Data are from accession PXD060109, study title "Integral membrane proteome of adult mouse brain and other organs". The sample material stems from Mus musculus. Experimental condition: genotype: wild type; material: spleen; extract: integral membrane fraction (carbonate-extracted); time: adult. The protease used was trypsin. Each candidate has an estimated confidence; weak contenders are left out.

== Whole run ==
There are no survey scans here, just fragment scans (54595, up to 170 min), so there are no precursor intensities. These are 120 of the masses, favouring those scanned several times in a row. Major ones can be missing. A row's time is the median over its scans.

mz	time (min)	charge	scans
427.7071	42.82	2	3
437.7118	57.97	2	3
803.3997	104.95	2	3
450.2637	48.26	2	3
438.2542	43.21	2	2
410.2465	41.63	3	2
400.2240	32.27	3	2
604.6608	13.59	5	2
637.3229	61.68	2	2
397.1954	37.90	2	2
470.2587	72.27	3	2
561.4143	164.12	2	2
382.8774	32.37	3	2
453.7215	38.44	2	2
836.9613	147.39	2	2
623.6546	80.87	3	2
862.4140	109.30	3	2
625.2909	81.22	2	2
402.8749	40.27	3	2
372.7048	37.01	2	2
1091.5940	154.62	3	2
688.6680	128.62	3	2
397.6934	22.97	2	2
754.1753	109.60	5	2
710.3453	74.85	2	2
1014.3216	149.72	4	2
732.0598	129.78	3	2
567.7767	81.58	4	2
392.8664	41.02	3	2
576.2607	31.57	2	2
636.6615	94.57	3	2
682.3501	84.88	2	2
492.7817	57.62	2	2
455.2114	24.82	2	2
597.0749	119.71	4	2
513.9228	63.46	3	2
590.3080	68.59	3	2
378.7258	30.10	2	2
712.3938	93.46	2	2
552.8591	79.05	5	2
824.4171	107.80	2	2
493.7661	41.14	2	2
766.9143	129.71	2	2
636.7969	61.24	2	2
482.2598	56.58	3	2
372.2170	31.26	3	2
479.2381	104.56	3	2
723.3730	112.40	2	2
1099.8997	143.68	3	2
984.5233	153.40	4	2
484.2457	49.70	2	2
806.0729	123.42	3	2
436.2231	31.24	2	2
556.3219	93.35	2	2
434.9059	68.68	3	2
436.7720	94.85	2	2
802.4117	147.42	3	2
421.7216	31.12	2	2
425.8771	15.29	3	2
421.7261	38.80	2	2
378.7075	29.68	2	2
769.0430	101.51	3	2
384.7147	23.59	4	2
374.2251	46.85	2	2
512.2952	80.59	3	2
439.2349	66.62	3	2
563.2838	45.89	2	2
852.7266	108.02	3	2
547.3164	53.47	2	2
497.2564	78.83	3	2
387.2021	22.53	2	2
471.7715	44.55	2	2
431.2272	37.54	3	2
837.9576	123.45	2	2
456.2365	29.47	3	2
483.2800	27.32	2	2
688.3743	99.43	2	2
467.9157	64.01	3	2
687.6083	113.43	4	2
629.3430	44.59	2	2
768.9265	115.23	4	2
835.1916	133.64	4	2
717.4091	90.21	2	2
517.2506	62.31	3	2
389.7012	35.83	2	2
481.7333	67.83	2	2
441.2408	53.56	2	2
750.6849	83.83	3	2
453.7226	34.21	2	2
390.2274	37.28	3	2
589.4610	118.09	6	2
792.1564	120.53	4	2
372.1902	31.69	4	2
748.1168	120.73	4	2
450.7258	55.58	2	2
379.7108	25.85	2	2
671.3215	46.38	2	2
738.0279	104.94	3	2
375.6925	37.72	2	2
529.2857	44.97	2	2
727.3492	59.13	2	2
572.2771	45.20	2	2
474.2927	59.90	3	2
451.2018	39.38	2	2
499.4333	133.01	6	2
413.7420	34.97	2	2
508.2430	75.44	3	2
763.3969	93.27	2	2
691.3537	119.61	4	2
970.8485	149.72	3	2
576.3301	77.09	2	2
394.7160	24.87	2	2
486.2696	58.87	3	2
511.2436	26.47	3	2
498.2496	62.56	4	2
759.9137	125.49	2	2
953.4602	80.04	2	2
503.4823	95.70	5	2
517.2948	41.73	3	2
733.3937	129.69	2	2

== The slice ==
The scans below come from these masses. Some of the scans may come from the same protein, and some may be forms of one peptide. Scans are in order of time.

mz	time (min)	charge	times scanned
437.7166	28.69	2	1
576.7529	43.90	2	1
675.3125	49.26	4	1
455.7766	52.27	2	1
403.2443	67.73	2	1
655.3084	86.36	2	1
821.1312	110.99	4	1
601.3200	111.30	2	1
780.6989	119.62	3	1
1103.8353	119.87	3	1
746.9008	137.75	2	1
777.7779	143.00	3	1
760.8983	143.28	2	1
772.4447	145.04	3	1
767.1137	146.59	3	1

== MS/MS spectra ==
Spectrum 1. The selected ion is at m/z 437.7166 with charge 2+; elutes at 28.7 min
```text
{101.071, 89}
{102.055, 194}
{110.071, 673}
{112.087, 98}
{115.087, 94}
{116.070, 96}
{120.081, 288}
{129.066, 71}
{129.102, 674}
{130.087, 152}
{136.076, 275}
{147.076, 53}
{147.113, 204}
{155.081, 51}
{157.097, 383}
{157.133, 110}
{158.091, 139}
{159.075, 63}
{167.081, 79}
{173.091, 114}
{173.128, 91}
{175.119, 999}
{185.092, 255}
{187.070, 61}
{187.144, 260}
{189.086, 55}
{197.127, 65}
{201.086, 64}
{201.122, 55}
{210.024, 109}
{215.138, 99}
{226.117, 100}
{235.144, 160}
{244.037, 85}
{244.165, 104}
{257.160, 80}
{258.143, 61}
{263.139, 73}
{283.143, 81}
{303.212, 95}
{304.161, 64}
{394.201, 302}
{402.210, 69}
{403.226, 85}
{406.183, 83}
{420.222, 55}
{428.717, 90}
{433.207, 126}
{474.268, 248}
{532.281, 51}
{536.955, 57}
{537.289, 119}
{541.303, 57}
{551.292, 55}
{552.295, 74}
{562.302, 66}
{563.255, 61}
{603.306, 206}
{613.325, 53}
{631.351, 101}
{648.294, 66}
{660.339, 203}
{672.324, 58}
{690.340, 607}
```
Possible sequences:
#1 SPSEAIDR (secure)
From: Interferon alpha/beta receptor 2 (Ifnar2, O35664)
Annotated peaks: y1 175.119; y3 403.226; y4 474.268; y5 603.306; y6 690.340; y7++ 394.201; b2 185.092; y1-NH3 158.091; y6-H2O 672.324; b2-H2O 167.081; a2 157.097; precursor-H2O++ 428.717; imm(E) 102.055; imm(R-NH3) 112.087

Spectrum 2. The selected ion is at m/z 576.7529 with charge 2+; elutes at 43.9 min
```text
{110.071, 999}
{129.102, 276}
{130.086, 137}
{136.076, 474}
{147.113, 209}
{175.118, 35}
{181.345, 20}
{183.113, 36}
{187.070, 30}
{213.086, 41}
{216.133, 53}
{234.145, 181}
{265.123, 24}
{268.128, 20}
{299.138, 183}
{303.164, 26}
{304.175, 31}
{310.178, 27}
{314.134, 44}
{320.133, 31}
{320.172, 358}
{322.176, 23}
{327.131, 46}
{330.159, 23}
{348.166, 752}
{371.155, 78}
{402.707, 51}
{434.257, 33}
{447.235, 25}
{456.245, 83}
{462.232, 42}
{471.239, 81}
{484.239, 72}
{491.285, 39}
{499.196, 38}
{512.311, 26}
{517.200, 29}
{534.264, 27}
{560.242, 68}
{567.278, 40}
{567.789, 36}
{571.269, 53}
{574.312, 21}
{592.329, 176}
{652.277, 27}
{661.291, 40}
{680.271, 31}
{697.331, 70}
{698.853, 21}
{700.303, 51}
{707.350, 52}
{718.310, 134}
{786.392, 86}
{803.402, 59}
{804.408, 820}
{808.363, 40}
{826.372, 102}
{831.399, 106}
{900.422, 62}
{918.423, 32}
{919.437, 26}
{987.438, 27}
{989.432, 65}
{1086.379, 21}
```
Possible sequences:
#1 YYEYSHYK (secure)
From: Protein unc-93 homolog B1 (Unc93b1, Q8VCW4)
Annotated peaks: y1 147.113; y2 310.178; y3 447.235; y4 534.264; y5 697.331; y6 826.372; y7 989.432; b2 327.131; y1-H2O 129.102; y1-NH3 130.086; y6-H2O 808.363; a2 299.138; int. EYSH 517.200; imm(H) 110.071; imm(Y) 136.076

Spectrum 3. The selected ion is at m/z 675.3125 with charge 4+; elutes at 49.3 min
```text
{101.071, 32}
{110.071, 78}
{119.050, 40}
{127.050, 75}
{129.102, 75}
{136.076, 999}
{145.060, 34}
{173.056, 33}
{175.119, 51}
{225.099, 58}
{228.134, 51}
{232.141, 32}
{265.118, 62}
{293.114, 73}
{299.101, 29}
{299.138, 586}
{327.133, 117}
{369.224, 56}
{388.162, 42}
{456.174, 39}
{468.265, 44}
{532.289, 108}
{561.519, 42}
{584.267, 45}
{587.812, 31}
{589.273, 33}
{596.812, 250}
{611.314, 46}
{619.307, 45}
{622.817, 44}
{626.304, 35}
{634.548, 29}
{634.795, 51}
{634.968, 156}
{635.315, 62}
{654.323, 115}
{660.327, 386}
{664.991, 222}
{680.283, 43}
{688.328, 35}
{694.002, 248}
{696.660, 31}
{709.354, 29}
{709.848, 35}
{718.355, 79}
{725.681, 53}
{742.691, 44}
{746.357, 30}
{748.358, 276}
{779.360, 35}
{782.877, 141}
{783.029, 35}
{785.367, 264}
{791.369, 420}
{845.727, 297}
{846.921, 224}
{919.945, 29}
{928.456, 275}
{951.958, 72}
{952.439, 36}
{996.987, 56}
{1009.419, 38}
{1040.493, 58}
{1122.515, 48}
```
Possible sequences:
#1 YYEYSHYKEQDEQGPQQRPPR (secure)
From: Protein unc-93 homolog B1 (Unc93b1, Q8VCW4)
Annotated peaks: y1 175.119; y3 369.224; y8++ 468.265; y9++ 532.289; y10++ 596.812; y11++ 654.323; y12++ 718.355; y13++ 782.877; y14++ 846.921; y15++ 928.456; y15+++ 619.307; y16++ 996.987; y16+++ 664.991; y17++ 1040.493; y17+++ 694.002; y18+++ 748.358; y18++++ 561.519; y19+++ 791.369; y20+++ 845.727; y20++++ 634.548; b2 327.133; b3 456.174; y10-H2O++ 587.812; y12-H2O++ 709.354; y12-NH3++ 709.848; y15-NH3++ 919.945; a2 299.138; int. SH 225.099; int. YE-CO 265.118; int. YE 293.114; int. YSH 388.162; imm(Q) 101.071; imm(H) 110.071; imm(Y) 136.076; y20++++ iso1 634.795

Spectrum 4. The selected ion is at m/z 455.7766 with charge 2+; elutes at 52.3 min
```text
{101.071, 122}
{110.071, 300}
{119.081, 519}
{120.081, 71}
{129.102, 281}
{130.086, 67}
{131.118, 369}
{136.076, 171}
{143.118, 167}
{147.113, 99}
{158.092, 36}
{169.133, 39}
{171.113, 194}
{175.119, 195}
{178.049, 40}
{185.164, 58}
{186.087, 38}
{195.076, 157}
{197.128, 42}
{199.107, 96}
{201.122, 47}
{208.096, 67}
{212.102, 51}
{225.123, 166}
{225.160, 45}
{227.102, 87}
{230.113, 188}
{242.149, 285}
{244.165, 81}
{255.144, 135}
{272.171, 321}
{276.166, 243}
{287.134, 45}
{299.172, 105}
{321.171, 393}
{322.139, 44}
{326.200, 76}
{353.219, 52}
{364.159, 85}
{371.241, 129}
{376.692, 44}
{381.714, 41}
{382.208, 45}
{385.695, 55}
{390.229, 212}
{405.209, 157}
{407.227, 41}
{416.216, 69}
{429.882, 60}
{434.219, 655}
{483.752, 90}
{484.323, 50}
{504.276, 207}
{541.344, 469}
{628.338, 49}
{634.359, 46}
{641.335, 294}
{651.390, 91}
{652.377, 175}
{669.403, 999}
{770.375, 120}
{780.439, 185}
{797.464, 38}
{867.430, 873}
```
Possible sequences:
#1 LQQGLVPR (secure)
From: Protein unc-93 homolog B1 (Unc93b1, Q8VCW4)
Annotated peaks: y1 175.119; y2 272.171; y3 371.241; y4 484.323; y5 541.344; y6 669.403; y7 797.464; b2 242.149; y1-NH3 158.092; y2-NH3 255.144; y6-NH3 652.377; y7-NH3 780.439; b2-NH3 225.123; int. QGL 299.172; imm(Q) 101.071

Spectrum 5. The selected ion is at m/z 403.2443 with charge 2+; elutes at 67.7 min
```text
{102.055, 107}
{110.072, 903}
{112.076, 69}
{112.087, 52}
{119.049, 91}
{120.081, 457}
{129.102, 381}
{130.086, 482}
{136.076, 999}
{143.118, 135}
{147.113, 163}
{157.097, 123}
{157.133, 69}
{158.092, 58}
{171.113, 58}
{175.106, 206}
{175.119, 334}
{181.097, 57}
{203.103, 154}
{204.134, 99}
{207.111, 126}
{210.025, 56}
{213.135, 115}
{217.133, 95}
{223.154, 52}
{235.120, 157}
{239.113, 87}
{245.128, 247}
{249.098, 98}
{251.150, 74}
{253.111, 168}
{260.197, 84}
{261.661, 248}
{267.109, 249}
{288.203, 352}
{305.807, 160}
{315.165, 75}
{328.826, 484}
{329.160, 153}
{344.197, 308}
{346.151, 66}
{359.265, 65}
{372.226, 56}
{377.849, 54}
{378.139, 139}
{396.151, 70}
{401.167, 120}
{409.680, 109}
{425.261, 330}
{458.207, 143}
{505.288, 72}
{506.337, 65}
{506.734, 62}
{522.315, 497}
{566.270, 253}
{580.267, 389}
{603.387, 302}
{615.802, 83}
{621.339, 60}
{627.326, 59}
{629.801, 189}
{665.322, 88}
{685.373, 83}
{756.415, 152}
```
Possible sequences:
#1 TTPFVIK (secure)
From: Interferon alpha/beta receptor 2 (Ifnar2, O35664)
Annotated peaks: y1 147.113; y2 260.197; y3 359.265; y4 506.337; y5 603.387; b2 203.103; y1-H2O 129.102; y1-NH3 130.086; a2 175.106; imm(F) 120.081
Probably mixed in: HEEHERPPFVAYPHLR/5 at m/z 403.61, with y1 175.119; b2 267.109; y2 288.203; b3 396.151; y3 425.261; y4 522.315; y5 685.373; y6 756.415

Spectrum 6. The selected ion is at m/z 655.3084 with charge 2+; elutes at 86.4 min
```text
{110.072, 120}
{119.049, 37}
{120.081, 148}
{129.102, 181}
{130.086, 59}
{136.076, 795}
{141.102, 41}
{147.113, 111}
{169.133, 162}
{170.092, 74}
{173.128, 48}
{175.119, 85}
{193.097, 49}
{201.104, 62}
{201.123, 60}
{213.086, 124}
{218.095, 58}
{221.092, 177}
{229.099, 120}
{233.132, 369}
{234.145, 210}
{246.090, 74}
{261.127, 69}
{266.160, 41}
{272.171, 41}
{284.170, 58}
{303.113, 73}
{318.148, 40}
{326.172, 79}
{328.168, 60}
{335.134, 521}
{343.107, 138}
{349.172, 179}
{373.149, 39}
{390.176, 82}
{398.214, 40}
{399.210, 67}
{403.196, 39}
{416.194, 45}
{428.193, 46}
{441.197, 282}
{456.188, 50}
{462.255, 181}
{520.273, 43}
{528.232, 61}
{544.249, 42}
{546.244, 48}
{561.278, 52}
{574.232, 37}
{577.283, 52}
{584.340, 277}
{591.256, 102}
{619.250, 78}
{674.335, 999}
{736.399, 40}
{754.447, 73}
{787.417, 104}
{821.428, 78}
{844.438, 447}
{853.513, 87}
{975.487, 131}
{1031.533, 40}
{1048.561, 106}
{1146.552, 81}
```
Possible sequences:
#1 YGNMGLPDIDSK (secure)
From: Protein unc-93 homolog B1 (Unc93b1, Q8VCW4)
Annotated peaks: y1 147.113; y2 234.145; y3 349.172; y4 462.255; y5 577.283; y6 674.335; y7 787.417; y8 844.438; y9 975.487; y11 1146.552; b2 221.092; b3 335.134; y1-H2O 129.102; y1-NH3 130.086; b6-NH3 619.250; a2 193.097; int. PD 213.086; int. NM-CO 218.095; int. NM 246.090; int. GNM 303.113; int. LPD 326.172; int. NMGL 416.194; int. PDID 441.197; int. PDIDS 528.232; imm(Y) 136.076

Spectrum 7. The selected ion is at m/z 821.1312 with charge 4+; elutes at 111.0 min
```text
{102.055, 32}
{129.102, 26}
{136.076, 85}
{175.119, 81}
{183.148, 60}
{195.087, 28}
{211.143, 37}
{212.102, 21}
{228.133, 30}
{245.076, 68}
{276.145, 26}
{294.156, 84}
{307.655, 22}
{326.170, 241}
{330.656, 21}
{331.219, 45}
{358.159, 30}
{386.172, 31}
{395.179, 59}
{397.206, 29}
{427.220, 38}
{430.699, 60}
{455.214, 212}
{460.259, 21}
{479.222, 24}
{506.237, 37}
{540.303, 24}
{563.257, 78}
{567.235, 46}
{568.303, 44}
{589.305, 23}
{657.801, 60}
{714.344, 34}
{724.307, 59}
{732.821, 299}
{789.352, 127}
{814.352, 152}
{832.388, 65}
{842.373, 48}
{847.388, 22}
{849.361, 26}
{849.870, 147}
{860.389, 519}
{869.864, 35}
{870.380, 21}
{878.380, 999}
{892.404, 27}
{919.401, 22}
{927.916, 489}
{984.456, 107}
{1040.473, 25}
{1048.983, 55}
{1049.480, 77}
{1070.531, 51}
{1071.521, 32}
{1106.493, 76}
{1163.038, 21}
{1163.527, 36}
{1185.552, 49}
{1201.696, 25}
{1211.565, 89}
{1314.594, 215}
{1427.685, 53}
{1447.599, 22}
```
Possible sequences:
#1 HGVPDGPEAPLDELVGAYPNYNEEEEERR (secure)
From: Protein unc-93 homolog B1 (Unc93b1, Q8VCW4)
Annotated peaks: y1 175.119; y2 331.219; y3 460.259; y4 589.305; y6 847.388; y11++ 732.821; y12++ 814.352; y13++ 849.870; y14++ 878.380; y15++ 927.916; y16++ 984.456; y17++ 1048.983; y18++ 1106.493; y19++ 1163.038; y20++ 1211.565; b2 195.087; b3 294.156; b5 506.237; b6 563.257; b7++ 330.656; b8 789.352; b8++ 395.179; b9 860.389; b9++ 430.699; b10++ 479.222; b11 1070.531; b12 1185.552; b13 1314.594; b13++ 657.801; b14 1427.685; b14++ 714.344; y11-NH3 1447.599; y11-NH3++ 724.307; y14-NH3++ 869.864; y15-NH3++ 919.401; y17-NH3++ 1040.473; b3-H2O 276.145; b8-H2O++ 386.172; b9-H2O 842.373; int. PL-CO 183.148; int. PL 211.143; int. PN 212.102; int. VGA 228.133; int. DE 245.076; int. PLD 326.170; int. LDE 358.159; int. APLD 397.206; int. PLDE 455.214; imm(E) 102.055; imm(Y) 136.076; y17++ iso1 1049.480

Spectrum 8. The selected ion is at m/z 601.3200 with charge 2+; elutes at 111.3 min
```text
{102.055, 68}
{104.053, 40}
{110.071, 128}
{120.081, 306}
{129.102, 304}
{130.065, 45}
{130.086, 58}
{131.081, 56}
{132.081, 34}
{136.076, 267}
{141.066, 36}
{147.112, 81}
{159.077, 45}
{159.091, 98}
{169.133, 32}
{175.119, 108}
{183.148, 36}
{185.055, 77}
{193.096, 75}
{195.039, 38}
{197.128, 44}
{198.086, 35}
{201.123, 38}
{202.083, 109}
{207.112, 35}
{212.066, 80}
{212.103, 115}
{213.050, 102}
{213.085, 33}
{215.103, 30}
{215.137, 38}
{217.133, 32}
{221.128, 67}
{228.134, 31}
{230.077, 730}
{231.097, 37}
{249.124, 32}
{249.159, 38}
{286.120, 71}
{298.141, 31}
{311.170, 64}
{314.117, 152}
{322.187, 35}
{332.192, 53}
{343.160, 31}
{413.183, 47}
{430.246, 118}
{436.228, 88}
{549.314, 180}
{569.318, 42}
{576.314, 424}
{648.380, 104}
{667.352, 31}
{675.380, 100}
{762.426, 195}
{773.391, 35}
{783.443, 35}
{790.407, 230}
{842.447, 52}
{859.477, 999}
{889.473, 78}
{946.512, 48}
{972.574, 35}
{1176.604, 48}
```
Possible sequences:
#1 DNLPNVLNFR (secure)
From: Interferon alpha/beta receptor 2 (Ifnar2, O35664)
Annotated peaks: y1 175.119; y2 322.187; y3 436.228; y4 549.314; y5 648.380; y6 762.426; y7 859.477; y7++ 430.246; b2 230.077; b3 343.160; y7-NH3 842.447; b2-H2O 212.066; b2-NH3 213.050; a2 202.083; int. PN 212.103; int. NL 228.134; int. PNV 311.170; imm(F) 120.081

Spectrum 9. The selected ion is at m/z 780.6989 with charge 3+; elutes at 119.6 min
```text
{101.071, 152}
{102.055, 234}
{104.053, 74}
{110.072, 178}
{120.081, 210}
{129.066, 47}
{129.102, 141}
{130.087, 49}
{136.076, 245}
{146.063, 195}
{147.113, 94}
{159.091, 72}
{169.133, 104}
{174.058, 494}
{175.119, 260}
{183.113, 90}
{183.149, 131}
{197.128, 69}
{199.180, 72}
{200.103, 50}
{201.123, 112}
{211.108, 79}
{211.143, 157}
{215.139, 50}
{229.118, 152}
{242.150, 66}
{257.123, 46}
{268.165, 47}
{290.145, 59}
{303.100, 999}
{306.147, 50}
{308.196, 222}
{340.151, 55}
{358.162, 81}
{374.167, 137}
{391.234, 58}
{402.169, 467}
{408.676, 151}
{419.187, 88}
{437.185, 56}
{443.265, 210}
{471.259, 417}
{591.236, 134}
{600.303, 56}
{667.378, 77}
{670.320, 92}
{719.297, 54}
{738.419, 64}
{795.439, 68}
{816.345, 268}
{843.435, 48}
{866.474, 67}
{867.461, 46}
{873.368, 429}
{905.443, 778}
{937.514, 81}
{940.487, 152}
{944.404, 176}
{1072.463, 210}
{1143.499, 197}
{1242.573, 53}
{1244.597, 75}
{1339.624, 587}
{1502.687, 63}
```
Possible sequences:
#1 [+42.0106]-MEVEPPLYPVAGAAGPQGDEDR (secure)
From: Protein unc-93 homolog B1 (Unc93b1, Q8VCW4)
Annotated peaks: y1 175.119; y2 290.145; y3 419.187; y5 591.236; y6 719.297; y7 816.345; y7++ 408.676; y8 873.368; y8++ 437.185; y9 944.404; y11 1072.463; y12 1143.499; y13 1242.573; y14 1339.624; y14++ 670.320; y15 1502.687; y18++ 905.443; b1 174.058; b2 303.100; b3 402.169; a1 146.063; int. AG 129.066; int. PV-CO 169.133; int. PL-CO 183.149; int. PV 197.128; int. AGA 200.103; int. EV-CO 201.123; int. EV-H2O 211.108; int. PL 211.143; int. EV 229.118; int. GAAG 257.123; int. PVA 268.165; int. PPL 308.196; int. EVE-H2O 340.151; int. EVE 358.162; int. PPLY 471.259; int. PPLYPV 667.378; imm(Q) 101.071; imm(E) 102.055; imm(M) 104.053; imm(Y) 136.076

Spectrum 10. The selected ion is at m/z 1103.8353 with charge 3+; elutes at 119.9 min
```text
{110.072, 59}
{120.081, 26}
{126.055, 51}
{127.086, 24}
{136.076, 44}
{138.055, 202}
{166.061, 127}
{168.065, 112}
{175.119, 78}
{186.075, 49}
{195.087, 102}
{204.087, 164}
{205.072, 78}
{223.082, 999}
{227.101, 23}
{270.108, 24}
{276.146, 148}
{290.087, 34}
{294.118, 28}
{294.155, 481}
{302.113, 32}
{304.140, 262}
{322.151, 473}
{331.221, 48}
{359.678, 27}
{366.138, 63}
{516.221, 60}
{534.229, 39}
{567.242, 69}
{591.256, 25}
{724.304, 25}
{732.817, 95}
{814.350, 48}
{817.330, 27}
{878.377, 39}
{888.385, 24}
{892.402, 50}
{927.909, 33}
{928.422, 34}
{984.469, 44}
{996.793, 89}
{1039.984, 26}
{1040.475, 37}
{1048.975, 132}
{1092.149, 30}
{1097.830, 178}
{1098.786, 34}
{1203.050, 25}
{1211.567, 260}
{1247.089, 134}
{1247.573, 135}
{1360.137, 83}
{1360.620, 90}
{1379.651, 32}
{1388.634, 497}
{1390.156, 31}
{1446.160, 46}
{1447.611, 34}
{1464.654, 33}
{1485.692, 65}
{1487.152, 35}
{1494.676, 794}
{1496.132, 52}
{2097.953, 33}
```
Relative to scan 7, this peptide measures about 27.99 Da heavier. Recurring here: that scan's y2, y11++, y12++, y14++, y15++, y16++, y17++ and y20++. Shifted by that mass: scan 7's b2 to 223.082, b3 to 322.151, b5 to 534.229, b6 to 591.256, b9 to 888.385.
Possible sequences:
#1 [+27.9949]-HGVPDGPEAPLDELVGAYPNYNEEEEERR (probable)
From: Protein unc-93 homolog B1 (Unc93b1, Q8VCW4)
Annotated peaks: y1 175.119; y2 331.221; y5++ 359.678; y11 1464.654; y11++ 732.817; y12++ 814.350; y14++ 878.377; y15++ 927.909; y16++ 984.469; y17++ 1048.975; y20++ 1211.567; y21++ 1247.089; y23++ 1360.137; y24++ 1388.634; y25++ 1446.160; y26++ 1494.676; y26+++ 996.793; b1 166.061; b2 223.082; b3 322.151; b5 534.229; b6 591.256; b9 888.385; y11-NH3 1447.611; y11-NH3++ 724.304; y17-H2O++ 1039.984; y17-NH3++ 1040.475; y20-NH3++ 1203.050; y24-H2O++ 1379.651; y26-H2O++ 1485.692; b2-H2O 205.072; b3-H2O 304.140; b5-H2O 516.221; a2 195.087; a3 294.155; precursor-H2O+++ 1097.830; int. PE 227.101; int. PDG 270.108; int. PDGPEA 567.242; imm(H) 110.072; imm(Y) 136.076

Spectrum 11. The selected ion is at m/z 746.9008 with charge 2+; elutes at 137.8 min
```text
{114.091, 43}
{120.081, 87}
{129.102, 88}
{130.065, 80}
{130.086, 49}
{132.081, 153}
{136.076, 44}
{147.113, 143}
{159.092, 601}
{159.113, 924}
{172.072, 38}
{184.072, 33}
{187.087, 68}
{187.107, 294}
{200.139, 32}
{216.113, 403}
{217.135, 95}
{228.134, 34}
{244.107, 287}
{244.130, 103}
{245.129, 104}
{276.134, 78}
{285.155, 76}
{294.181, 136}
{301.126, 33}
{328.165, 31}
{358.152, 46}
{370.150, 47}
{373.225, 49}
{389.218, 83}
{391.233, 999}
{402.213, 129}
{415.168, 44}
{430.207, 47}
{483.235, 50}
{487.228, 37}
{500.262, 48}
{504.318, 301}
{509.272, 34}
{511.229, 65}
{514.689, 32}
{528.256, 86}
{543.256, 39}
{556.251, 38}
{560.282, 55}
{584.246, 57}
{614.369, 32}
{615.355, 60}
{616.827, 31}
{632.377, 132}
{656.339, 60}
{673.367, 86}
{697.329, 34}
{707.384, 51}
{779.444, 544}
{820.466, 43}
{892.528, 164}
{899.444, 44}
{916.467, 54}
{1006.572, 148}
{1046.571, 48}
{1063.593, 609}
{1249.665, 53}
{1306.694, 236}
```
Possible sequences:
#1 SVGWGNIFQLPFK (secure)
From: Protein unc-93 homolog B1 (Unc93b1, Q8VCW4)
Annotated peaks: y1 147.113; y2 294.181; y3 391.233; y4 504.318; y5 632.377; y6 779.444; y7 892.528; y8 1006.572; y9 1063.593; y10 1249.665; y11 1306.694; b2 187.107; b3 244.130; b4 430.207; b5 487.228; y1-H2O 129.102; y1-NH3 130.086; y3-H2O 373.225; y5-NH3 615.355; y9-NH3 1046.571; y10-NH3++ 616.827; b6-NH3 584.246; b7-NH3 697.329; a2 159.113; a4 402.213; int. GN 172.072; int. NI-CO 200.139; int. GW-CO 216.113; int. PF-CO 217.135; int. NI 228.134; int. GW 244.107; int. PF 245.129; int. FQ 276.134; int. GNI 285.155; int. WGN 358.152; int. IFQ 389.218; imm(F) 120.081; imm(W) 159.092

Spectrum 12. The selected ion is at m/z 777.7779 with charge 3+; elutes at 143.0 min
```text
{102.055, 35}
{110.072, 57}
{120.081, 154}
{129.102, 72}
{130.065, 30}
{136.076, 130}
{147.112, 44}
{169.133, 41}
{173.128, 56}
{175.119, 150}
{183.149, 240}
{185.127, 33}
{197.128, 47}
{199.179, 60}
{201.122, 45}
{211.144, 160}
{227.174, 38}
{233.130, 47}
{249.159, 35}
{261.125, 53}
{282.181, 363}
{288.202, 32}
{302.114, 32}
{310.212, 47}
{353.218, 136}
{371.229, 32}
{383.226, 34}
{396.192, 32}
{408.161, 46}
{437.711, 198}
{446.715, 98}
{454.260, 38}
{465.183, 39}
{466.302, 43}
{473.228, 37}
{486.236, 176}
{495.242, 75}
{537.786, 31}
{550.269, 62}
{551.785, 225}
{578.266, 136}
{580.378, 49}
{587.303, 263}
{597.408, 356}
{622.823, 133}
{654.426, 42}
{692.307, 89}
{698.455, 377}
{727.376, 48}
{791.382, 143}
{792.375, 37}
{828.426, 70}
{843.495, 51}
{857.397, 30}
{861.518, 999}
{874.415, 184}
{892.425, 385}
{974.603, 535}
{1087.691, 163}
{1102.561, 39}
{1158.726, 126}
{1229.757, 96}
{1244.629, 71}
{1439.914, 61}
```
Possible sequences:
#1 M[+15.9949]LM[+15.9949]GINVTPIAALLYTPVLIR (secure)
From: Protein unc-93 homolog B1 (Unc93b1, Q8VCW4)
Annotated peaks: y1 175.119; y2 288.202; y5 597.408; y6 698.455; y7 861.518; y8 974.603; y9 1087.691; y10 1158.726; y11 1229.757; b2 261.125; b3 408.161; b4 465.183; b5 578.266; b6 692.307; b7 791.382; b8 892.425; b10 1102.561; b12 1244.629; y5-NH3 580.378; b2-CH4SO 197.128; b7-CH4SO 727.376; b8-CH4SO 828.426; b8-H2O 874.415; a2 233.130; a5 550.269; int. VT-CO 173.128; int. PI-CO 183.149; int. IA 185.127; int. LL-CO 199.179; int. VT 201.122; int. PI 211.144; int. LL 227.174; int. PIA 282.181; int. PVL 310.212; int. PIAA 353.218; int. TPIA 383.226; int. PIAAL 466.302; imm(Y) 136.076

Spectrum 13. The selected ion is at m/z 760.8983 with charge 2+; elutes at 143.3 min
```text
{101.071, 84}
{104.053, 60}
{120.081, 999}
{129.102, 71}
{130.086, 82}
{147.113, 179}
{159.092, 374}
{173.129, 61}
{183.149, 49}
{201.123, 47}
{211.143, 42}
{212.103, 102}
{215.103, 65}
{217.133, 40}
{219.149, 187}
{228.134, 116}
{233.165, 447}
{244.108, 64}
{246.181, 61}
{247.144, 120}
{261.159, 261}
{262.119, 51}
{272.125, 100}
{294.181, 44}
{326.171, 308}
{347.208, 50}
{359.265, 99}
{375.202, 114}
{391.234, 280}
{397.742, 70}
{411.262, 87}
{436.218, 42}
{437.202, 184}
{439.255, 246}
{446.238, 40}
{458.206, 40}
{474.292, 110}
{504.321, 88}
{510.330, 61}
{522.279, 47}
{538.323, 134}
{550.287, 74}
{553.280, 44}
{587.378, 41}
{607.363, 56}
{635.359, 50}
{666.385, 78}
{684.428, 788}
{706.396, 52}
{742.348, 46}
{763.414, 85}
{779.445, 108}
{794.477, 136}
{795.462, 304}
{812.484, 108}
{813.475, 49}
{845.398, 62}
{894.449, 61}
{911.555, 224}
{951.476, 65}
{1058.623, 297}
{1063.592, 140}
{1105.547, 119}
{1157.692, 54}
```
Against scan 11, the neutral mass is about 27.99 Da heavier. Shared peaks include scan 11's y1, y2, y3, y4, y6 and y9. Shifted by that mass: that scan's b2 to 215.103, b3 to 272.125, b4 to 458.206.
Possible sequences:
#1 [+27.9949]-SVGWGNIFQLPFK (favoured)
#2 S[+27.9949]VGWGNIFQLPFK (outside chance)
From: Protein unc-93 homolog B1 (Unc93b1, Q8VCW4)
Annotated peaks under the best match: y1 147.113; y2 294.181; y3 391.234; y4 504.321; y6 779.445; y9 1063.592; b2 215.103; b3 272.125; b4 458.206; b7 742.348; y1-H2O 129.102; y1-NH3 130.086; int. NIF 375.202; imm(Q) 101.071; imm(F) 120.081; imm(W) 159.092

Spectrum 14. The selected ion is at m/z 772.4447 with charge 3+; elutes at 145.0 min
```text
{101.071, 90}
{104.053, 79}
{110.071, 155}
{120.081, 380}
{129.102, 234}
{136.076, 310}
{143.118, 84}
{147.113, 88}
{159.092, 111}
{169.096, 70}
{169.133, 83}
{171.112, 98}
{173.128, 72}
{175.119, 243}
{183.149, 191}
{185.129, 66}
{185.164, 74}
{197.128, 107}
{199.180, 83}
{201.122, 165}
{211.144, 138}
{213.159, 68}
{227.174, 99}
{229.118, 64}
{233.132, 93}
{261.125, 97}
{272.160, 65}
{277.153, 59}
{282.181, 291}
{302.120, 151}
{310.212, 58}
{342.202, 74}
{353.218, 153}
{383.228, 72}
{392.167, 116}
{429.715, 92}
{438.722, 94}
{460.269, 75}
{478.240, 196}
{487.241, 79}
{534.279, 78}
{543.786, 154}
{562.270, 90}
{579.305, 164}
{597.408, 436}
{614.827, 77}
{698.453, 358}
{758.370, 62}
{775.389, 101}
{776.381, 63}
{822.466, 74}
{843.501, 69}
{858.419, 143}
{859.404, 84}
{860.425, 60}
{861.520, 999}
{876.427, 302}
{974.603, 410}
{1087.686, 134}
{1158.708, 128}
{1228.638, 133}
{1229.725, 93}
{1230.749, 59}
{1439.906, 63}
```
Relative to scan 12, the neutral mass is about 16.00 Da lighter. Recurring here: that scan's b2, y1, y5, y6, y7, y8, y9 and y10. Moved by the same mass: scan 12's b3 to 392.167, b5 to 562.270, b7 to 775.389, b8 to 876.427, b12 to 1228.638.
Possible sequences:
#1 M[+15.9949]LMGINVTPIAALLYTPVLIR (probable)
#2 MLM[+15.9949]GINVTPIAALLYTPVLIR (outside chance)
From: Protein unc-93 homolog B1 (Unc93b1, Q8VCW4)
Annotated peaks under the best match: y1 175.119; y5 597.408; y6 698.453; y7 861.520; y8 974.603; y9 1087.686; y10 1158.708; y13 1439.906; b2 261.125; b3 392.167; b5 562.270; b7 775.389; b8 876.427; b12 1228.638; y7-H2O 843.501; b2-CH4SO 197.128; b7-NH3 758.370; b8-H2O 858.419; b8-NH3 859.404; a2 233.132; a5 534.279; int. GI-CO 143.118; int. GI 171.112; int. VT-CO 173.128; int. PI-CO 183.149; int. IA 185.129; int. VL-CO 185.164; int. LL-CO 199.180; int. VT 201.122; int. PI 211.144; int. VL 213.159; int. LL 227.174; int. LY 277.153; int. PIA 282.181; int. PVL 310.212; int. PIAA 353.218; int. TPIA 383.228; imm(M) 104.053; imm(Y) 136.076

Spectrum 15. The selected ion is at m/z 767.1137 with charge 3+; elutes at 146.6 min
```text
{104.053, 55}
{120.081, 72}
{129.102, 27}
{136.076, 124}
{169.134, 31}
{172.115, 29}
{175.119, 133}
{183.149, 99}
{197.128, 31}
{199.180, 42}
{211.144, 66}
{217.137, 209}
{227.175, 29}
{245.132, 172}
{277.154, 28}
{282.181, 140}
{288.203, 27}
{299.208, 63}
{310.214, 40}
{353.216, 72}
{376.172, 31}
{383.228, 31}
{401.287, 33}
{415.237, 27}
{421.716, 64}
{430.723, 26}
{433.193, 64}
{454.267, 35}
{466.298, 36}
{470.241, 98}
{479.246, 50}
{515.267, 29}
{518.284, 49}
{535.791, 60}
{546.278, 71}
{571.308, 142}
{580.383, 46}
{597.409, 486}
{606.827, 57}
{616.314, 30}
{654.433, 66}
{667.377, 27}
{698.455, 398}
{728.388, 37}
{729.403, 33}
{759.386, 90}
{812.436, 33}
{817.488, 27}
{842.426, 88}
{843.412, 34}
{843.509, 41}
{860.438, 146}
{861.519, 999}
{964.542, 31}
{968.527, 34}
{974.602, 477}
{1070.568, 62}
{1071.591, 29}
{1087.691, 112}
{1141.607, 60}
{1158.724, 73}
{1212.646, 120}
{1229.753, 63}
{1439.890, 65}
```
Against scan 14, this peptide measures about 15.99 Da lighter. Shared peaks include scan 14's y1, y5, y6, y7, y8, y9, y10 and y13. Moved by the same mass: that scan's b2 to 245.132, b3 to 376.172, b5 to 546.278, b7 to 759.386, b8 to 860.438.
Possible sequences:
#1 MLMGINVTPIAALLYTPVLIR (secure)
From: Protein unc-93 homolog B1 (Unc93b1, Q8VCW4)
Annotated peaks: y1 175.119; y2 288.203; y3 401.287; y5 597.409; y5++ 299.208; y6 698.455; y7 861.519; y8 974.602; y9 1087.691; y10 1158.724; y11 1229.753; y13 1439.890; b2 245.132; b3 376.172; b4 433.193; b5 546.278; b7 759.386; b8 860.438; b10 1070.568; b11 1141.607; b12 1212.646; y5-NH3 580.383; y7-H2O 843.509; b8-H2O 842.426; b8-NH3 843.412; a2 217.137; a5 518.284; int. PV-CO 169.134; int. PI-CO 183.149; int. PV 197.128; int. LL-CO 199.180; int. PI 211.144; int. LL 227.175; int. LY 277.154; int. PIA 282.181; int. PVL 310.214; int. PIAA 353.216; int. TPIA 383.228; int. LMGI 415.237; imm(M) 104.053; imm(Y) 136.076

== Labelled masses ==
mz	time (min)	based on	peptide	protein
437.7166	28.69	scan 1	SPSEAIDR	Ifnar2
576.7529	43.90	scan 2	YYEYSHYK	Unc93b1
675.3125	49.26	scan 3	YYEYSHYKEQDEQGPQQRPPR	Unc93b1
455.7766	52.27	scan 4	LQQGLVPR	Unc93b1
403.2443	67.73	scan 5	TTPFVIK	Ifnar2
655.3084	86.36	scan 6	YGNMGLPDIDSK	Unc93b1
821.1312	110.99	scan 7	HGVPDGPEAPLDELVGAYPNYNEEEEERR	Unc93b1
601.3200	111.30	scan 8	DNLPNVLNFR	Ifnar2
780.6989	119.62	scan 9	[+42.0106]-MEVEPPLYPVAGAAGPQGDEDR	Unc93b1
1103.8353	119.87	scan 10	[+27.9949]-HGVPDGPEAPLDELVGAYPNYNEEEEERR	Unc93b1
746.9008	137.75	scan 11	SVGWGNIFQLPFK	Unc93b1
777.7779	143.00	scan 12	M[+15.9949]LM[+15.9949]GINVTPIAALLYTPVLIR	Unc93b1
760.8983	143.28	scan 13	[+27.9949]-SVGWGNIFQLPFK (site uncertain)	Unc93b1
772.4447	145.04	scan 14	M[+15.9949]LMGINVTPIAALLYTPVLIR (site uncertain)	Unc93b1
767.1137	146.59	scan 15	MLMGINVTPIAALLYTPVLIR	Unc93b1

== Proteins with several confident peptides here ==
- Scans 1, 5 and 8: 3 peptides of Interferon alpha/beta receptor 2 (Ifnar2, O35664). These scans cover residues 168-174, 273-282 and 293-300 of its 513 residues.
- Scans 2, 3, 4, 6, 7, 9, 10, 11, 12, 13, 14 and 15: 8 peptides of Protein unc-93 homolog B1 (Unc93b1, Q8VCW4). These scans cover residues 1-51, 99-131, 190-210, 321-333 and 518-525 of its 598 residues.